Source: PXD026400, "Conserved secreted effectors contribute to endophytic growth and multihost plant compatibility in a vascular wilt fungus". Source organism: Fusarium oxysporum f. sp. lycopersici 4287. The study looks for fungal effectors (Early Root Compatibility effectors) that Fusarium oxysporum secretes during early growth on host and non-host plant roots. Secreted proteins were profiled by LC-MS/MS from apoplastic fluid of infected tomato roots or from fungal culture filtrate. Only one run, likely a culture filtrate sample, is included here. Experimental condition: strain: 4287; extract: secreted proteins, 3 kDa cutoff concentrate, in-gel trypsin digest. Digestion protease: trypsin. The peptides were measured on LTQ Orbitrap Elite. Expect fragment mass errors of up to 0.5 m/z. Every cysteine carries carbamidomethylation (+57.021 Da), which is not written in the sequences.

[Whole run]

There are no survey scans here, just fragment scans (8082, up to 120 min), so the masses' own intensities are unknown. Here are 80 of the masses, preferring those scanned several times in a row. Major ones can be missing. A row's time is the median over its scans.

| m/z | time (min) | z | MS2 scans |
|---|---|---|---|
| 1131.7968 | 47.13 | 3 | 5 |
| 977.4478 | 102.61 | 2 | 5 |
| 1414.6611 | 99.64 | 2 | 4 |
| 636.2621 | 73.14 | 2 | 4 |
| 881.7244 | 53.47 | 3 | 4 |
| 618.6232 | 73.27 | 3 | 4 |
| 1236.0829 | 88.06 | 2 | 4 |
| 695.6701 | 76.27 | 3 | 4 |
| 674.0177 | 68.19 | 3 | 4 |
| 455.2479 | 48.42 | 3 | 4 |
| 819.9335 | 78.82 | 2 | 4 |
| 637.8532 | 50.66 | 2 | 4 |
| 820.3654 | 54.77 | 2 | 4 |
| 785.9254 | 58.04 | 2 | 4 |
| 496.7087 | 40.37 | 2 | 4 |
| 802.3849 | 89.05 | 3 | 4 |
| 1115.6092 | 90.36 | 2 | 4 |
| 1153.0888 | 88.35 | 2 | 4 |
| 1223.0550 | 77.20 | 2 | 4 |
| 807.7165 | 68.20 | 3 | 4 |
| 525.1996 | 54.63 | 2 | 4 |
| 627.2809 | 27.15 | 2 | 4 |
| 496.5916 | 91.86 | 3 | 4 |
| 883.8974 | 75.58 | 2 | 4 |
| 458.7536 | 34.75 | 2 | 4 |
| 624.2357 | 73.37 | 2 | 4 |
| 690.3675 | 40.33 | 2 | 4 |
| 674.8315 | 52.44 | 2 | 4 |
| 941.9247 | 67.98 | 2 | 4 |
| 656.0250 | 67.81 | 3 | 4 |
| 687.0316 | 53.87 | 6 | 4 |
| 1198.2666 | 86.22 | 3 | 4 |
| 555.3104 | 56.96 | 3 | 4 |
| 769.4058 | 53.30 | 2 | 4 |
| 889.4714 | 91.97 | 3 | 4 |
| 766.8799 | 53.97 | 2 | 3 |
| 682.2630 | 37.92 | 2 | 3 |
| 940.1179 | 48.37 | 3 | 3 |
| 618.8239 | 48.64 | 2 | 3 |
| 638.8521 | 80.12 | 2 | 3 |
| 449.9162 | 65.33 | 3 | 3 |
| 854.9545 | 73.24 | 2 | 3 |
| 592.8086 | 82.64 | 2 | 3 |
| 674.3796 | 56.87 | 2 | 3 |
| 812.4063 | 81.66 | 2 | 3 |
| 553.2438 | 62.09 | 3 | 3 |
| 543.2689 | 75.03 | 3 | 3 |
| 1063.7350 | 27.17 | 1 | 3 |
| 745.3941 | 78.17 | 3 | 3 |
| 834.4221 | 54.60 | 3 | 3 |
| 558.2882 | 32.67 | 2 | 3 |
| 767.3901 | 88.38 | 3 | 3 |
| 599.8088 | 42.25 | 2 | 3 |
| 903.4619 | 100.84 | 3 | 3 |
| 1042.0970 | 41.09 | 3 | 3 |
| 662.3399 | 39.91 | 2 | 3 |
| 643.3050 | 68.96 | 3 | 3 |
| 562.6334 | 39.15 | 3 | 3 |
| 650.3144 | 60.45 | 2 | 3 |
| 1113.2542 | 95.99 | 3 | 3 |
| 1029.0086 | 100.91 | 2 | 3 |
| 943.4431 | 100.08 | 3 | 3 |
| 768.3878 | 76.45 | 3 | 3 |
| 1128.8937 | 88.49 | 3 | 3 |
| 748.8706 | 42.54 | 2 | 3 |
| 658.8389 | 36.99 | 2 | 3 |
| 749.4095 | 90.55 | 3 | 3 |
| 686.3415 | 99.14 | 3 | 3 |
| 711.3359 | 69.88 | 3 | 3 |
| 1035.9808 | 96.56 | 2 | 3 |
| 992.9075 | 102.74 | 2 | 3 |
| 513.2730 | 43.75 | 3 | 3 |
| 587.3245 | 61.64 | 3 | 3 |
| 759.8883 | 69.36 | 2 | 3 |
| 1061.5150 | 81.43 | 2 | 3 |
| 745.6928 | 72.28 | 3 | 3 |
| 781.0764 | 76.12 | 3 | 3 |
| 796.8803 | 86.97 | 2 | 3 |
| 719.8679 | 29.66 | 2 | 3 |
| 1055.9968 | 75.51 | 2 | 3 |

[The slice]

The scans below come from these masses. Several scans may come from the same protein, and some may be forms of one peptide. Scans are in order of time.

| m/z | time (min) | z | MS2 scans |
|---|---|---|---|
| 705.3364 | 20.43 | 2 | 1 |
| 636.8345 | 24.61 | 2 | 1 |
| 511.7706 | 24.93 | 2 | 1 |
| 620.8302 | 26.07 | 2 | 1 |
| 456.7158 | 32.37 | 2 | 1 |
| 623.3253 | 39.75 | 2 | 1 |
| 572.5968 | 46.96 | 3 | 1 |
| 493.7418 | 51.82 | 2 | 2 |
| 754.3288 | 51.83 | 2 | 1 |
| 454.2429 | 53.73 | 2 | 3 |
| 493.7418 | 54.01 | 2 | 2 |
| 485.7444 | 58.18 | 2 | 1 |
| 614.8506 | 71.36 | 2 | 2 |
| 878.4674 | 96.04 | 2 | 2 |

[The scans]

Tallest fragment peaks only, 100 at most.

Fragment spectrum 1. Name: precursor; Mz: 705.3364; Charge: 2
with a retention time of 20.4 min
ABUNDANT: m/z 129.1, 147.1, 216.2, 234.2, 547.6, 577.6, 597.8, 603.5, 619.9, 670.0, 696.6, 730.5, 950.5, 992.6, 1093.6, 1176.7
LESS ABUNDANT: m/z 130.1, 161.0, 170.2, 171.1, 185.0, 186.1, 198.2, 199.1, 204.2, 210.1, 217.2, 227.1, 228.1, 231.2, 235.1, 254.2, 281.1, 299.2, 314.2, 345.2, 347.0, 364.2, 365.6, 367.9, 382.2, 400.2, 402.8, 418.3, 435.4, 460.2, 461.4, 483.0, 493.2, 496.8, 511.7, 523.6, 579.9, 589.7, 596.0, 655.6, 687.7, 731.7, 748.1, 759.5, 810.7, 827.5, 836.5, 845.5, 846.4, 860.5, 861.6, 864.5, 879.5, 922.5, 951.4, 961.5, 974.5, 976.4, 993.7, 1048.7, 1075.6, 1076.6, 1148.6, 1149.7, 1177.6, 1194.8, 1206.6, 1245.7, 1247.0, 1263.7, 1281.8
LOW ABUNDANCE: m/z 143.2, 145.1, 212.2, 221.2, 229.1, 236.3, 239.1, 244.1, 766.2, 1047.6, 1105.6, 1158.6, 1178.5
Assignment: AGSTTFDRNPESK
Estimated probability: 99%
From: Beta-fructofuranosidase (FOXG_03211, A0A0J9UI82)
Peak labels:
m/z 234.2: y2
m/z 597.8: y10²⁺
m/z 1176.7: b11
m/z 129.1: b2
m/z 696.6: precursor-H2O²⁺
m/z 992.6: y8
m/z 216.2: b3
m/z 547.6: y9²⁺
m/z 950.5: b9
m/z 1093.6: y9
m/z 730.5: y6
m/z 670.0: y12²⁺
m/z 147.1: y1
m/z 460.2: y4
m/z 845.5: y7
m/z 1148.6: a11
m/z 951.4: b9 iso1
m/z 846.4: y7 iso1
m/z 993.7: y8 iso1
m/z 299.2: b4-H2O
m/z 836.5: b8
m/z 1075.6: y9-H2O
m/z 496.8: y8²⁺
m/z 1263.7: b12
m/z 418.3: b5
m/z 974.5: y8-H2O
m/z 1194.8: y10
m/z 922.5: a9
m/z 198.2: b3-H2O
m/z 731.7: y6 iso1
m/z 400.2: b5-H2O
m/z 827.5: y7-H2O
m/z 1245.7: b12-H2O
m/z 1158.6: b11-H2O
m/z 1047.6: b10

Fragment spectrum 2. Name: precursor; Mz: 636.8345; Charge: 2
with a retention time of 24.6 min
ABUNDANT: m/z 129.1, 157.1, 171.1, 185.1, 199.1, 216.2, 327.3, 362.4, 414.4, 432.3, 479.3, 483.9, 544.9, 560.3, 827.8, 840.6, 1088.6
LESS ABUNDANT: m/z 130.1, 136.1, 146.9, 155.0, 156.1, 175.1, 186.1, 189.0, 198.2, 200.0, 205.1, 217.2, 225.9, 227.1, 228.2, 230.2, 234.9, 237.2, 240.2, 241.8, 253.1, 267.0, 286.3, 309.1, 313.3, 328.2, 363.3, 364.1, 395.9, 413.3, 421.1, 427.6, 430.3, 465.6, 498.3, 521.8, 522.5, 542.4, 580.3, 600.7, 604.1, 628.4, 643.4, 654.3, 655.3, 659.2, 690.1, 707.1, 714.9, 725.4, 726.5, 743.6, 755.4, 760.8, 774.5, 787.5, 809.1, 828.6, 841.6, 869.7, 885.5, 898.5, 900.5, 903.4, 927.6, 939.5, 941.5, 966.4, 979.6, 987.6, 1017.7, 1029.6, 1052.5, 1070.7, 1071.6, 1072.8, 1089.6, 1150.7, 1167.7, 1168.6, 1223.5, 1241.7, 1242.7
Assignment: ALANEDVKGPMK
Estimated probability: 99%
From: DUF1996 domain-containing protein (FOXG_07684, A0A0J9V236)
Peak labels:
m/z 129.1: y1-H2O
m/z 157.1: a2
m/z 185.1: b2
m/z 560.3: y5
m/z 544.9: y10²⁺
m/z 432.3: y4
m/z 1088.6: y10
m/z 414.4: y4-H2O
m/z 146.9: y1
m/z 774.5: y7
m/z 903.4: y8
m/z 542.4: y5-H2O
m/z 898.5: b9
m/z 659.2: y6
m/z 1089.6: y10 iso1
m/z 885.5: y8-H2O

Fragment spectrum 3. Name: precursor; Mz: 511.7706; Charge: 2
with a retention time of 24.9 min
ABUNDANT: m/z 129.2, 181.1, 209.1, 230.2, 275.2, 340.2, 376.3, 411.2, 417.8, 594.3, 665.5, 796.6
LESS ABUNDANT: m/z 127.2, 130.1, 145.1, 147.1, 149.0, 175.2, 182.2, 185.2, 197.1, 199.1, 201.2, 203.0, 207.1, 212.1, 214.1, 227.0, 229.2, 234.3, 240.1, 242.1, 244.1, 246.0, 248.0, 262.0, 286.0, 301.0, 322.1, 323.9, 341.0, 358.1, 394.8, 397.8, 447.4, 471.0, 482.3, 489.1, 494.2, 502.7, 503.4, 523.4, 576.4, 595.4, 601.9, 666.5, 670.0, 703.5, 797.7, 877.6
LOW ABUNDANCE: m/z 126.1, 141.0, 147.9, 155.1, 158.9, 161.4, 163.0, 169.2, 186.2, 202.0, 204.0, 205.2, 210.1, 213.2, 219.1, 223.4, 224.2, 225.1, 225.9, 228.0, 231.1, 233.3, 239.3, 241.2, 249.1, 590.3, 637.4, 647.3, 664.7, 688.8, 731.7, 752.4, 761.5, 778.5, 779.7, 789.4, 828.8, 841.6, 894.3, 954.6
Assignment: EPMAAFTKK
Estimated probability: 99%
From: Beta-fructofuranosidase (FOXG_03211, A0A0J9UI82)
Peak labels:
m/z 340.2: b3-H2O
m/z 129.2: y1-H2O
m/z 665.5: y6
m/z 411.2: b4-H2O
m/z 796.6: y7
m/z 594.3: y5
m/z 209.1: b2-H2O
m/z 376.3: y3
m/z 275.2: y2
m/z 147.1: y1
m/z 523.4: y4
m/z 482.3: b5-H2O
m/z 797.7: y7 iso1
m/z 447.4: y8²⁺
m/z 358.1: b3
m/z 502.7: precursor-H2O²⁺
m/z 595.4: y5 iso1
m/z 199.1: a2
m/z 666.5: y6 iso1
m/z 227.0: b2
m/z 576.4: y5-H2O
m/z 647.3: b6
m/z 778.5: y7-H2O

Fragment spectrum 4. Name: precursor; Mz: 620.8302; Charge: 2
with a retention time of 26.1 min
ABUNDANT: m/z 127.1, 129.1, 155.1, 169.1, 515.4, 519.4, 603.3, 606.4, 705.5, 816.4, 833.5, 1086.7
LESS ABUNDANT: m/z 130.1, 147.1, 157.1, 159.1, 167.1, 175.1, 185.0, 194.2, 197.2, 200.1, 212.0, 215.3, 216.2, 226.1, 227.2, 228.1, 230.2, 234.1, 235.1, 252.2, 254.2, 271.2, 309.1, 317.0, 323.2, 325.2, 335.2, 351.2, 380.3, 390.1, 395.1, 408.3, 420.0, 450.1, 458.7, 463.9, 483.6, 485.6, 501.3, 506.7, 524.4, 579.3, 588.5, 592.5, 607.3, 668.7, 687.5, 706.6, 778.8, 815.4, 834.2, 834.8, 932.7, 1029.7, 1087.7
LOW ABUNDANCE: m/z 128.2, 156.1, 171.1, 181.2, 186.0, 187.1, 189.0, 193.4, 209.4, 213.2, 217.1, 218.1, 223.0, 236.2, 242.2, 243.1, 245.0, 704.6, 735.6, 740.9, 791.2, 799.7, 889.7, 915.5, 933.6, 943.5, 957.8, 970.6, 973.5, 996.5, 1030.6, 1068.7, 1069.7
Assignment: GPGPVQVSPSTSK
Estimated probability: 99%
From: Uncharacterized protein (FOXG_14443, A0A0J9W3Q8)
Peak labels:
m/z 519.4: y5
m/z 606.4: y6
m/z 705.5: y7
m/z 833.5: y8
m/z 127.1: a2
m/z 155.1: b2
m/z 1086.7: y11
m/z 129.1: y1-H2O
m/z 515.4: y10²⁺
m/z 501.3: y5-H2O
m/z 212.0: b3
m/z 147.1: y1
m/z 380.3: a5
m/z 408.3: b5
m/z 335.2: y3
m/z 932.7: y9
m/z 687.5: y7-H2O
m/z 1029.7: y10
m/z 216.2: y2-H2O
m/z 234.1: y2
m/z 194.2: b3-H2O
m/z 592.5: y12²⁺
m/z 1087.7: y11 iso1
m/z 588.5: y6-H2O
m/z 607.3: y6 iso1
m/z 390.1: b5-H2O
m/z 309.1: b4
m/z 706.6: y7 iso1
m/z 1068.7: y11-H2O
m/z 915.5: y9-NH3
m/z 933.6: y9 iso1
m/z 1030.6: y10 iso1

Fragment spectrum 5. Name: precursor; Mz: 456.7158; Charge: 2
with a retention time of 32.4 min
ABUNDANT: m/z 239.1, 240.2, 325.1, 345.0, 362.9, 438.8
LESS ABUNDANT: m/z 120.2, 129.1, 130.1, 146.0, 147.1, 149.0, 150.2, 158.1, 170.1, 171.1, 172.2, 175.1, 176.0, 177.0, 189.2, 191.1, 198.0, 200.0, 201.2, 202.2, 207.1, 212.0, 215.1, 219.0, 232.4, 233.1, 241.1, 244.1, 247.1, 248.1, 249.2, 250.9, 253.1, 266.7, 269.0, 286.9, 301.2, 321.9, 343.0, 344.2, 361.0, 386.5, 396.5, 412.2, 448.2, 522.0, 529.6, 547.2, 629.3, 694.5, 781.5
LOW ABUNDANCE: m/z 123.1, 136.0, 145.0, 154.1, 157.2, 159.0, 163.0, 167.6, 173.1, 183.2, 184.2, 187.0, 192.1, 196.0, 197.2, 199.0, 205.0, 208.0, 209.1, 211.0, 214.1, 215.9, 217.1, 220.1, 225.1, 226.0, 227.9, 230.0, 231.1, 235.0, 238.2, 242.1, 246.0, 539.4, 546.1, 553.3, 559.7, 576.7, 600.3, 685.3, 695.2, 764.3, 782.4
Assignment: MSFVESGR
Estimated probability: 85%
Could also be: something unlisted (confidence 15%)
From: Beta-fructofuranosidase (FOXG_03211, A0A0J9UI82)
Peak labels:
m/z 448.2: y4
m/z 301.2: y3-H2O
m/z 781.5: y7
m/z 215.1: y2-NH3
m/z 547.2: y5
m/z 191.1: a2
m/z 694.5: y6
m/z 219.0: b2
m/z 175.1: y1
m/z 782.4: y7 iso1

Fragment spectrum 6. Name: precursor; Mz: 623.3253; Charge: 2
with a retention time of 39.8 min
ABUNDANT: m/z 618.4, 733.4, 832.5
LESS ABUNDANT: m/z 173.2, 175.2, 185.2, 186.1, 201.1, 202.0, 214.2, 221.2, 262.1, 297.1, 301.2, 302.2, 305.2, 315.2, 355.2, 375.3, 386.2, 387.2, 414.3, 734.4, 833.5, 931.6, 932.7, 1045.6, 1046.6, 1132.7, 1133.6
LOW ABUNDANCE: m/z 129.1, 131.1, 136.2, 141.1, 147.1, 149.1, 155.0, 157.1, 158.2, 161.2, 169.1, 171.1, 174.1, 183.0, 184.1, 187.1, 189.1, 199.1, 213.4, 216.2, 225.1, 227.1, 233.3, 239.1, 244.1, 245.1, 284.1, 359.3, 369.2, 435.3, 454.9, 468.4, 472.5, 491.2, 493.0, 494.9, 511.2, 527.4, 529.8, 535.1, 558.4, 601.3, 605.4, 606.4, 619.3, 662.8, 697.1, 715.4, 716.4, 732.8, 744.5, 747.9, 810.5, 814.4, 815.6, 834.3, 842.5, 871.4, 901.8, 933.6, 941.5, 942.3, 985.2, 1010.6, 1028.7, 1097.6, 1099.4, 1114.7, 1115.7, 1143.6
Assignment: ISNVVDNELSR
Estimated probability: 99%
From: Beta-fructofuranosidase (FOXG_03211, A0A0J9UI82)
Peak labels:
m/z 832.5: y7
m/z 733.4: y6
m/z 618.4: y5
m/z 315.2: b3
m/z 833.5: y7 iso1
m/z 1132.7: y10
m/z 931.6: y8
m/z 175.2: y1
m/z 1045.6: y9
m/z 201.1: b2
m/z 386.2: a4
m/z 173.2: a2
m/z 1133.6: y10 iso1
m/z 734.4: y6 iso1
m/z 262.1: y2
m/z 1046.6: y9 iso1
m/z 297.1: b3-H2O
m/z 414.3: b4
m/z 932.7: y8 iso1
m/z 375.3: y3
m/z 619.3: y5 iso1
m/z 1115.7: y10-NH3
m/z 158.2: y1-NH3
m/z 814.4: y7-H2O
m/z 715.4: y6-H2O
m/z 1114.7: y10-H2O

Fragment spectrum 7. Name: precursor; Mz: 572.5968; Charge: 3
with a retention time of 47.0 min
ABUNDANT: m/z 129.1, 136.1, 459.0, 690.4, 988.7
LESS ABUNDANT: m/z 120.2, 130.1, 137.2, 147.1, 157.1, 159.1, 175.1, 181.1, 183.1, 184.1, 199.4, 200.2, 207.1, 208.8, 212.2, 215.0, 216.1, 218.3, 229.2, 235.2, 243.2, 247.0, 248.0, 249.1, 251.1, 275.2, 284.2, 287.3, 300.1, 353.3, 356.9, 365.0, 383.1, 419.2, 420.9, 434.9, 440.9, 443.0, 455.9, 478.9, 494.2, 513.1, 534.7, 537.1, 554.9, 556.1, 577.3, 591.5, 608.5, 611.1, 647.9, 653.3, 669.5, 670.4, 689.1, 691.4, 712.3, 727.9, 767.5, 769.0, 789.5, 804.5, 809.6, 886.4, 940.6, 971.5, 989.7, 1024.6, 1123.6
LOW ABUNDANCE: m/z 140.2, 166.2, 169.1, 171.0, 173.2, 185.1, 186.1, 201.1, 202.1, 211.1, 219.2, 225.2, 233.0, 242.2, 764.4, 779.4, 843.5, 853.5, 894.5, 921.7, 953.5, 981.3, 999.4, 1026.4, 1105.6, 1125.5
Assignment: unidentified

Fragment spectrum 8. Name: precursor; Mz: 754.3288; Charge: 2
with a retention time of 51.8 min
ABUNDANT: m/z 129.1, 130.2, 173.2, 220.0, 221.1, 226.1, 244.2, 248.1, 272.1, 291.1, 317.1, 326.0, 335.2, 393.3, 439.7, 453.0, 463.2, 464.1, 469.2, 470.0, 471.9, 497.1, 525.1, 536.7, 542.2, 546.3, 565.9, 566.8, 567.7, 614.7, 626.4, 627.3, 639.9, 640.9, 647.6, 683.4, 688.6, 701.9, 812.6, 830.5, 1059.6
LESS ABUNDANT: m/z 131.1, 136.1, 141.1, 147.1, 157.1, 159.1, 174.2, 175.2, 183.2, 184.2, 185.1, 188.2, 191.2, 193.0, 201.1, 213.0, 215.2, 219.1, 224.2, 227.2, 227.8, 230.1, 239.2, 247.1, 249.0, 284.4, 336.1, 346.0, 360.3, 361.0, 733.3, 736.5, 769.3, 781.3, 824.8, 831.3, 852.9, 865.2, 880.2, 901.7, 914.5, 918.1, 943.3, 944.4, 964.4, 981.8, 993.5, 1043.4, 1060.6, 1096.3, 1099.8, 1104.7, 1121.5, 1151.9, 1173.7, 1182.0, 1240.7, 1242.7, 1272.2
Assignment: SCSIGTAFGYGDGSK selected as M+1
Estimated probability: 99%
From: Uncharacterized protein (FOXG_14443, A0A0J9W3Q8)
Peak labels:
m/z 317.1: b3-H2O
m/z 683.4: y7
m/z 248.1: b2
m/z 1059.6: y11
m/z 463.2: y5
m/z 626.4: y6
m/z 335.2: b3
m/z 830.5: y8
m/z 220.0: a2
m/z 291.1: y3
m/z 136.1: Y immonium
m/z 1060.6: y11 iso1
m/z 901.7: y9
m/z 147.1: y1
m/z 230.1: b2-H2O

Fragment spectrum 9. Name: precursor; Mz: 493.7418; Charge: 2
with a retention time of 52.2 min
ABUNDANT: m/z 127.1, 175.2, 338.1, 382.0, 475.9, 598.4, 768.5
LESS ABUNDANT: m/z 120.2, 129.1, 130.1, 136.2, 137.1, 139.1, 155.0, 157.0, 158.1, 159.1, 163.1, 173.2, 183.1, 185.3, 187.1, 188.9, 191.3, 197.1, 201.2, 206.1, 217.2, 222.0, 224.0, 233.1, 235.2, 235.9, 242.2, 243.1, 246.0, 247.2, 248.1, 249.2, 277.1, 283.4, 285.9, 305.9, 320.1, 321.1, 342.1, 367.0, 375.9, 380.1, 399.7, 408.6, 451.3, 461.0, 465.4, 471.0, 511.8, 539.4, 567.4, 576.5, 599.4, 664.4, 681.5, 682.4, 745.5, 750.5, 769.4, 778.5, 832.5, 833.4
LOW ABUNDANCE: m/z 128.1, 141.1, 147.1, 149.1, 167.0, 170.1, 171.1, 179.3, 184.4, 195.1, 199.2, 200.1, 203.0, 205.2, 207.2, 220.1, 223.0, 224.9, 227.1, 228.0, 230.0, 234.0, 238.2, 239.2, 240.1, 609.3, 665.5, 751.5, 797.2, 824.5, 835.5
Assignment: GPSM(ox)FLYR
Estimated probability: 99%
From: Beta-fructofuranosidase (FOXG_03211, A0A0J9UI82)
Peak labels:
m/z 127.1: a2
m/z 598.4: y4
m/z 338.1: y2
m/z 175.2: y1
m/z 155.0: b2
m/z 451.3: y3
m/z 832.5: y6
m/z 599.4: y4 iso1
m/z 136.2: Y immonium
m/z 745.5: y5
m/z 242.2: b3
m/z 465.4: y7²⁺
m/z 833.4: y6 iso1
m/z 120.2: F immonium

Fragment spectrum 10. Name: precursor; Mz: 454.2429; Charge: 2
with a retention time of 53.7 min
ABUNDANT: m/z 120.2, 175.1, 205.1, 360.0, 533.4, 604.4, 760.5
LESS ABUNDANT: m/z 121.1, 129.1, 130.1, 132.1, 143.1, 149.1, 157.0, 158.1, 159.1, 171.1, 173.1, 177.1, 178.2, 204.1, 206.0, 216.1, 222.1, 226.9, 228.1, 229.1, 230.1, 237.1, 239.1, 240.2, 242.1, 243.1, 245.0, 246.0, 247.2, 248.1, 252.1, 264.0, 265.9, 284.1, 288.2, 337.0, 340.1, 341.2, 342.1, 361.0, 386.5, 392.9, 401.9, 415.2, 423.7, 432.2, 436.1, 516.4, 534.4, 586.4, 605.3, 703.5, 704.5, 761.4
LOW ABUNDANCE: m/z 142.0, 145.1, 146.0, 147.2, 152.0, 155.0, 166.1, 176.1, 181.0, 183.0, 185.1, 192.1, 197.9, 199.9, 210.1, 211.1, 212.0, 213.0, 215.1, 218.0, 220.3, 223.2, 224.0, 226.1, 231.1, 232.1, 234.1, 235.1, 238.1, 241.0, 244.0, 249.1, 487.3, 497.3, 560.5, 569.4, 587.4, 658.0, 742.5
Assignment: FGVATWAR
Estimated probability: 99%
From: Beta-fructofuranosidase (FOXG_03211, A0A0J9UI82)
Peak labels:
m/z 604.4: y5
m/z 760.5: y7
m/z 205.1: b2
m/z 533.4: y4
m/z 175.1: y1
m/z 159.1: W immonium
m/z 703.5: y6
m/z 177.1: a2
m/z 586.4: y5-H2O
m/z 761.4: y7 iso1
m/z 605.3: y5 iso1
m/z 704.5: y6 iso1
m/z 534.4: y4 iso1
m/z 742.5: y7-H2O

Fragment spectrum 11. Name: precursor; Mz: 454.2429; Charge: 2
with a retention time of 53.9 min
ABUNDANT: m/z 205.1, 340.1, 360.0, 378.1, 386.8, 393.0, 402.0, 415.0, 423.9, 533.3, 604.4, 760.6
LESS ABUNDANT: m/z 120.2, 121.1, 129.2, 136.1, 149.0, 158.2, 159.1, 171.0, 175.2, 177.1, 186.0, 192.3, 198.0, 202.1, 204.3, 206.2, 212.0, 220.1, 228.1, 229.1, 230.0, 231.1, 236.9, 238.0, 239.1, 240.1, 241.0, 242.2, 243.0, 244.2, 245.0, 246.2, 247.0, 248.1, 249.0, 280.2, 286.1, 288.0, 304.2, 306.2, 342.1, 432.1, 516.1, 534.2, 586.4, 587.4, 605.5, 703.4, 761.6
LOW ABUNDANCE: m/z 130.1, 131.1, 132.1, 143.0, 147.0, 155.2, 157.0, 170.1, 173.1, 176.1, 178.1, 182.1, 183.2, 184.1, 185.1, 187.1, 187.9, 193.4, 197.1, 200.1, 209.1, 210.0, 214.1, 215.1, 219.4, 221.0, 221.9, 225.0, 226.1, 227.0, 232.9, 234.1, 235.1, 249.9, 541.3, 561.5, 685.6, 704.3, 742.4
The same precursor as scan 10 and at about the same time. The peaks in common include that scan's b2, y1, y4, y5, y6 and y7.
Assignment: FGVATWAR
Estimated probability: 99%
From: Beta-fructofuranosidase (FOXG_03211, A0A0J9UI82)
Peak labels:
m/z 604.4: y5
m/z 760.6: y7
m/z 533.3: y4
m/z 205.1: b2
m/z 175.2: y1
m/z 159.1: W immonium
m/z 304.2: b3
m/z 703.4: y6
m/z 177.1: a2
m/z 534.2: y4 iso1
m/z 605.5: y5 iso1
m/z 761.6: y7 iso1
m/z 158.2: y1-NH3
m/z 246.2: y2
m/z 742.4: y7-H2O
m/z 704.3: y6 iso1

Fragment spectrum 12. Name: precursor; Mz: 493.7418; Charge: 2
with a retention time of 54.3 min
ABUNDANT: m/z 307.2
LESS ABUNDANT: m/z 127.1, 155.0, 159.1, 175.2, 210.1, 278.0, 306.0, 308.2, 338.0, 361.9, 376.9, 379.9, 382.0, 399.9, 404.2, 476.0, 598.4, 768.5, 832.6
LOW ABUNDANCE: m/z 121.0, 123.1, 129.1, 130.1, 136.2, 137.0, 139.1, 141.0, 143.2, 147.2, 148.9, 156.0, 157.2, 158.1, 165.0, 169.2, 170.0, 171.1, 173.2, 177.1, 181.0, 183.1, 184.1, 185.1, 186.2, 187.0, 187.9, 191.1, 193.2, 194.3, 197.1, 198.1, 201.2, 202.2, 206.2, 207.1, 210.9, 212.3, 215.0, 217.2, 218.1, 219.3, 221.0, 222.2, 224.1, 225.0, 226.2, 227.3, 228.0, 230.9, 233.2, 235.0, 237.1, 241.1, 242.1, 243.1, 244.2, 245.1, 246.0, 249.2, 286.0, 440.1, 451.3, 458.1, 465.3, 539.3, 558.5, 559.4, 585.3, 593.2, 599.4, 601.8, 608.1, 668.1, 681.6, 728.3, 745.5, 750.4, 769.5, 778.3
Same precursor as scan 9, but 2 min later. The peaks in common include scan 9's b2, b3, y1, y2, y3, y4 and y6.
Assignment: GPSM(ox)FLYR
Estimated probability: 90%
From: Beta-fructofuranosidase (FOXG_03211, A0A0J9UI82)
Peak labels:
m/z 127.1: a2
m/z 338.0: y2
m/z 598.4: y4
m/z 155.0: b2
m/z 175.2: y1
m/z 832.6: y6
m/z 451.3: y3
m/z 242.1: b3
m/z 136.2: Y immonium
m/z 599.4: y4 iso1

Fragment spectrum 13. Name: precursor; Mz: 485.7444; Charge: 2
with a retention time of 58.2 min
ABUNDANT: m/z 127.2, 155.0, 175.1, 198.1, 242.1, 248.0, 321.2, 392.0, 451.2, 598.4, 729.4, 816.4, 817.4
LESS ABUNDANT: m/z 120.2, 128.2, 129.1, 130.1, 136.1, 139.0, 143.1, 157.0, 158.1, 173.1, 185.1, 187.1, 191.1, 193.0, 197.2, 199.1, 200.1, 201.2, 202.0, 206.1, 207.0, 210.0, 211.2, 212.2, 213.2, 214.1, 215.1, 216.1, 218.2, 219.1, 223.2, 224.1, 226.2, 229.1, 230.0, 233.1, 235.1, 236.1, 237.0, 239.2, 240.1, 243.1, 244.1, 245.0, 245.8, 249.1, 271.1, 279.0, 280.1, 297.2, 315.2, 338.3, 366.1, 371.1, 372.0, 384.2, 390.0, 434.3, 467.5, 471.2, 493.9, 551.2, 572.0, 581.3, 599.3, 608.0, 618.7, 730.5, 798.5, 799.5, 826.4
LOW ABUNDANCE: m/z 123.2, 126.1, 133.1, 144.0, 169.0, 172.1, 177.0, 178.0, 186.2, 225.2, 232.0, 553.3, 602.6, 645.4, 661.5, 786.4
Against scan 9, the neutral mass is about 15.99 Da lighter. The peaks in common include scan 9's b2, b3, y1, y2, y3 and y4. Shifted by that mass: that scan's y5 to 729.4, y6 to 816.4.
Assignment: GPSMFLYR
Estimated probability: 99%
From: Beta-fructofuranosidase (FOXG_03211, A0A0J9UI82)
Peak labels:
m/z 816.4: y6
m/z 127.2: a2
m/z 598.4: y4
m/z 242.1: b3
m/z 175.1: y1
m/z 729.4: y5
m/z 155.0: b2
m/z 451.2: y3
m/z 817.4: y6 iso1
m/z 321.2: y2-NH3
m/z 338.3: y2
m/z 224.1: b3-H2O
m/z 136.1: Y immonium
m/z 599.3: y4 iso1
m/z 214.1: a3
m/z 581.3: y4-NH3
m/z 120.2: F immonium
m/z 730.5: y5 iso1

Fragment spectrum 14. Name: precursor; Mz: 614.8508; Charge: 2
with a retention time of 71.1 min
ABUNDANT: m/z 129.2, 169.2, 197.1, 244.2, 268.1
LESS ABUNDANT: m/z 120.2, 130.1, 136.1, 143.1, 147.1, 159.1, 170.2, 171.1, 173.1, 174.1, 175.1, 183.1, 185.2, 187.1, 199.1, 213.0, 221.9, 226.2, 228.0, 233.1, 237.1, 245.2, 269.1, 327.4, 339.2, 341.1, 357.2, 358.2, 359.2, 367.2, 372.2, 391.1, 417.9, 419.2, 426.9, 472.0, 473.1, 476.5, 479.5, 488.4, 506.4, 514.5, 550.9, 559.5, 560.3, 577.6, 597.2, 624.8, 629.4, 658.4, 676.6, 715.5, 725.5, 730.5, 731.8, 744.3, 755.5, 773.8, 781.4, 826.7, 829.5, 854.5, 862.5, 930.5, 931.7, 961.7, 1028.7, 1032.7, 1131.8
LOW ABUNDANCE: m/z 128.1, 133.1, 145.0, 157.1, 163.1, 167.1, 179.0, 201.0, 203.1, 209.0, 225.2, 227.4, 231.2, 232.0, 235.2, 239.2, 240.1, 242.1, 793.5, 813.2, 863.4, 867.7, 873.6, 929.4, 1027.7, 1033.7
Assignment: PVAVFDGSVIPK
Estimated probability: 99%
From: Beta-fructofuranosidase (FOXG_03211, A0A0J9UI82)
Peak labels:
m/z 169.2: a2
m/z 197.1: b2
m/z 268.1: b3
m/z 244.2: y2
m/z 129.2: y1-H2O
m/z 339.2: a4 or y3-H2O
m/z 357.2: y3
m/z 862.5: y8
m/z 367.2: b4
m/z 147.1: y1
m/z 629.4: b6
m/z 715.5: y7
m/z 863.4: y8 iso1
m/z 240.1: a3

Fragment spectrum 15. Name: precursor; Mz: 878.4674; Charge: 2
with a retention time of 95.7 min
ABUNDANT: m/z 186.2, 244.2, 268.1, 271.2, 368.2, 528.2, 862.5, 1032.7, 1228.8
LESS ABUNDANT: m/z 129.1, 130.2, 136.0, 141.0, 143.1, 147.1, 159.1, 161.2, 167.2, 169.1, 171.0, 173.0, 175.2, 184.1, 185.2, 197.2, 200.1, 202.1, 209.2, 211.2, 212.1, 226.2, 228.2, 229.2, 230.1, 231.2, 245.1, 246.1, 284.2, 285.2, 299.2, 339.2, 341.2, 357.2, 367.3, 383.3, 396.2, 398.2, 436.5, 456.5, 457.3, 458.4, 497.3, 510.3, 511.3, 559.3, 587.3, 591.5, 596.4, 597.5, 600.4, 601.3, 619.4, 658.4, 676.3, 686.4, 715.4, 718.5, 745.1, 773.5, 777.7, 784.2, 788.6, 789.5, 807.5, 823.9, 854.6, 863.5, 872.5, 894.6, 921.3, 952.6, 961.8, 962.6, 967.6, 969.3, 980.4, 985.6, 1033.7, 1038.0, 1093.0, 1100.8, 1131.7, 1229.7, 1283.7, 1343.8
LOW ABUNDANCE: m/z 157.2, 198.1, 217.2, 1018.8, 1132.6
Relative to scan 14, this peptide measures about 527.23 Da heavier. Recurring here: that scan's y1, y2, y3, y7 and y8. Moved by the same mass: that scan's b4 to 894.6 (b10 here).
Assignment: AGGLNDPVAVFDGSVIPK
Estimated probability: 99%
From: Beta-fructofuranosidase (FOXG_03211, A0A0J9UI82)
Peak labels:
m/z 244.2: y2
m/z 1228.8: y12
m/z 271.2: a4
m/z 862.5: y8
m/z 528.2: b6
m/z 1032.7: y10
m/z 186.2: b3
m/z 226.2: y2-H2O
m/z 357.2: y3
m/z 600.4: y6
m/z 511.3: b6-NH3
m/z 396.2: b5-NH3
m/z 129.1: b2
m/z 147.1: y1
m/z 961.8: y9
m/z 339.2: y3-H2O
m/z 715.4: y7
m/z 510.3: b6-H2O
m/z 456.5: y4
m/z 894.6: b10
m/z 1229.7: y12 iso1
m/z 299.2: b4
m/z 863.5: y8 iso1
m/z 1033.7: y10 iso1
m/z 1283.7: b14-NH3
m/z 1343.8: y13
m/z 1131.7: y11
m/z 962.6: y9 iso1
m/z 1132.6: y11 iso1

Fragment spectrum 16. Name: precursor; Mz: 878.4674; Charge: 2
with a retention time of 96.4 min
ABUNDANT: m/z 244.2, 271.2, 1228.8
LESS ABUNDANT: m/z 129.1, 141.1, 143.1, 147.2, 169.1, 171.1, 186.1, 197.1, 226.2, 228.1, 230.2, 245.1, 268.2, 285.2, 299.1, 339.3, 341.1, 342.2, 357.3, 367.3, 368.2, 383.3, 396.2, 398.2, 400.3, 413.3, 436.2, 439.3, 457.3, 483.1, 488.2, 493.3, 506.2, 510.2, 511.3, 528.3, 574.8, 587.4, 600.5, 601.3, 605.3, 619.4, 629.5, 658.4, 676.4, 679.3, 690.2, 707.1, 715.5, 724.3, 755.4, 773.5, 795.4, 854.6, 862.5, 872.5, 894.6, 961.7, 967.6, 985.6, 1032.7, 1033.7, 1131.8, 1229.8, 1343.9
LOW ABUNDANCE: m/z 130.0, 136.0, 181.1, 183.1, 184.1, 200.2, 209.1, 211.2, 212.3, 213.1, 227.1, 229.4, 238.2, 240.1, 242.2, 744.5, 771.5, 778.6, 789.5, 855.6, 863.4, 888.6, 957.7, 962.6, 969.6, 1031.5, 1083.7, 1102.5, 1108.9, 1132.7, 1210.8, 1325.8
Same precursor as scan 15. Recurring here: scan 15's y6, y7, y8, y9, y10, y11, y12 and y13.
Assignment: AGGLNDPVAVFDGSVIPK
Estimated probability: 99%
From: Beta-fructofuranosidase (FOXG_03211, A0A0J9UI82)
Peak labels:
m/z 244.2: y2
m/z 271.2: a4
m/z 1228.8: y12
m/z 1032.7: y10
m/z 862.5: y8
m/z 186.1: b3
m/z 528.3: b6
m/z 226.2: y2-H2O
m/z 600.5: y6
m/z 961.7: y9
m/z 511.3: b6-NH3
m/z 357.3: y3
m/z 339.3: y3-H2O
m/z 147.2: y1
m/z 1229.8: y12 iso1
m/z 396.2: b5-NH3
m/z 129.1: b2
m/z 299.1: b4
m/z 795.4: b9
m/z 413.3: b5
m/z 715.5: y7
m/z 724.3: b8
m/z 894.6: b10
m/z 1131.8: y11
m/z 1033.7: y10 iso1
m/z 510.2: b6-H2O
m/z 1343.9: y13
m/z 863.4: y8 iso1
m/z 962.6: y9 iso1
m/z 1132.7: y11 iso1
m/z 778.6: b9-NH3
m/z 1210.8: y12-H2O
m/z 1325.8: y13-H2O

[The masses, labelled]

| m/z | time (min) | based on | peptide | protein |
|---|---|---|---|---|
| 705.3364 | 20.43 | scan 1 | AGSTTFDRNPESK | Beta-fructofuranosidase (A0A0J9UI82) |
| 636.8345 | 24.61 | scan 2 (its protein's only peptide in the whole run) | ALANEDVKGPMK | DUF1996 domain-containing protein (A0A0J9V236) (rests on one peptide) |
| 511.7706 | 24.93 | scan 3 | EPMAAFTKK | Beta-fructofuranosidase (A0A0J9UI82) |
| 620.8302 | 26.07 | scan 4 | GPGPVQVSPSTSK | Uncharacterized protein (A0A0J9W3Q8) |
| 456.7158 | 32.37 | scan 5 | MSFVESGR | Beta-fructofuranosidase (A0A0J9UI82) |
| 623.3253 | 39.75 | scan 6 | ISNVVDNELSR | Beta-fructofuranosidase (A0A0J9UI82) |
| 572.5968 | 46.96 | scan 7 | unknown | - |
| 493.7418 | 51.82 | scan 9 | GPSM(ox)FLYR | Beta-fructofuranosidase (A0A0J9UI82) |
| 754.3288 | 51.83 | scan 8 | SCSIGTAFGYGDGSK selected as M+1 | Uncharacterized protein (A0A0J9W3Q8) |
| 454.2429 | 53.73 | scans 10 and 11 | FGVATWAR | Beta-fructofuranosidase (A0A0J9UI82) |
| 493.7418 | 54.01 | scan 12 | GPSM(ox)FLYR | Beta-fructofuranosidase (A0A0J9UI82) |
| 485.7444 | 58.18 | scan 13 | GPSMFLYR | Beta-fructofuranosidase (A0A0J9UI82) |
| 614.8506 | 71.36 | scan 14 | PVAVFDGSVIPK | Beta-fructofuranosidase (A0A0J9UI82) |
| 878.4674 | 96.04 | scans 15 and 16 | AGGLNDPVAVFDGSVIPK | Beta-fructofuranosidase (A0A0J9UI82) |

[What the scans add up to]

- Scans 1, 3, 5, 6, 9, 10, 11, 12, 13, 14, 15 and 16: 8 peptides of Beta-fructofuranosidase (FOXG_03211, A0A0J9UI82). These scans cover residues 104-121, 219-226, 398-408, 435-451, 456-468 and 573-580 of its 619 residues.
- Scans 4 and 8: 2 peptides of Uncharacterized protein (FOXG_14443, A0A0J9W3Q8). These scans cover residues 74-86 and 258-272 of its 427 residues.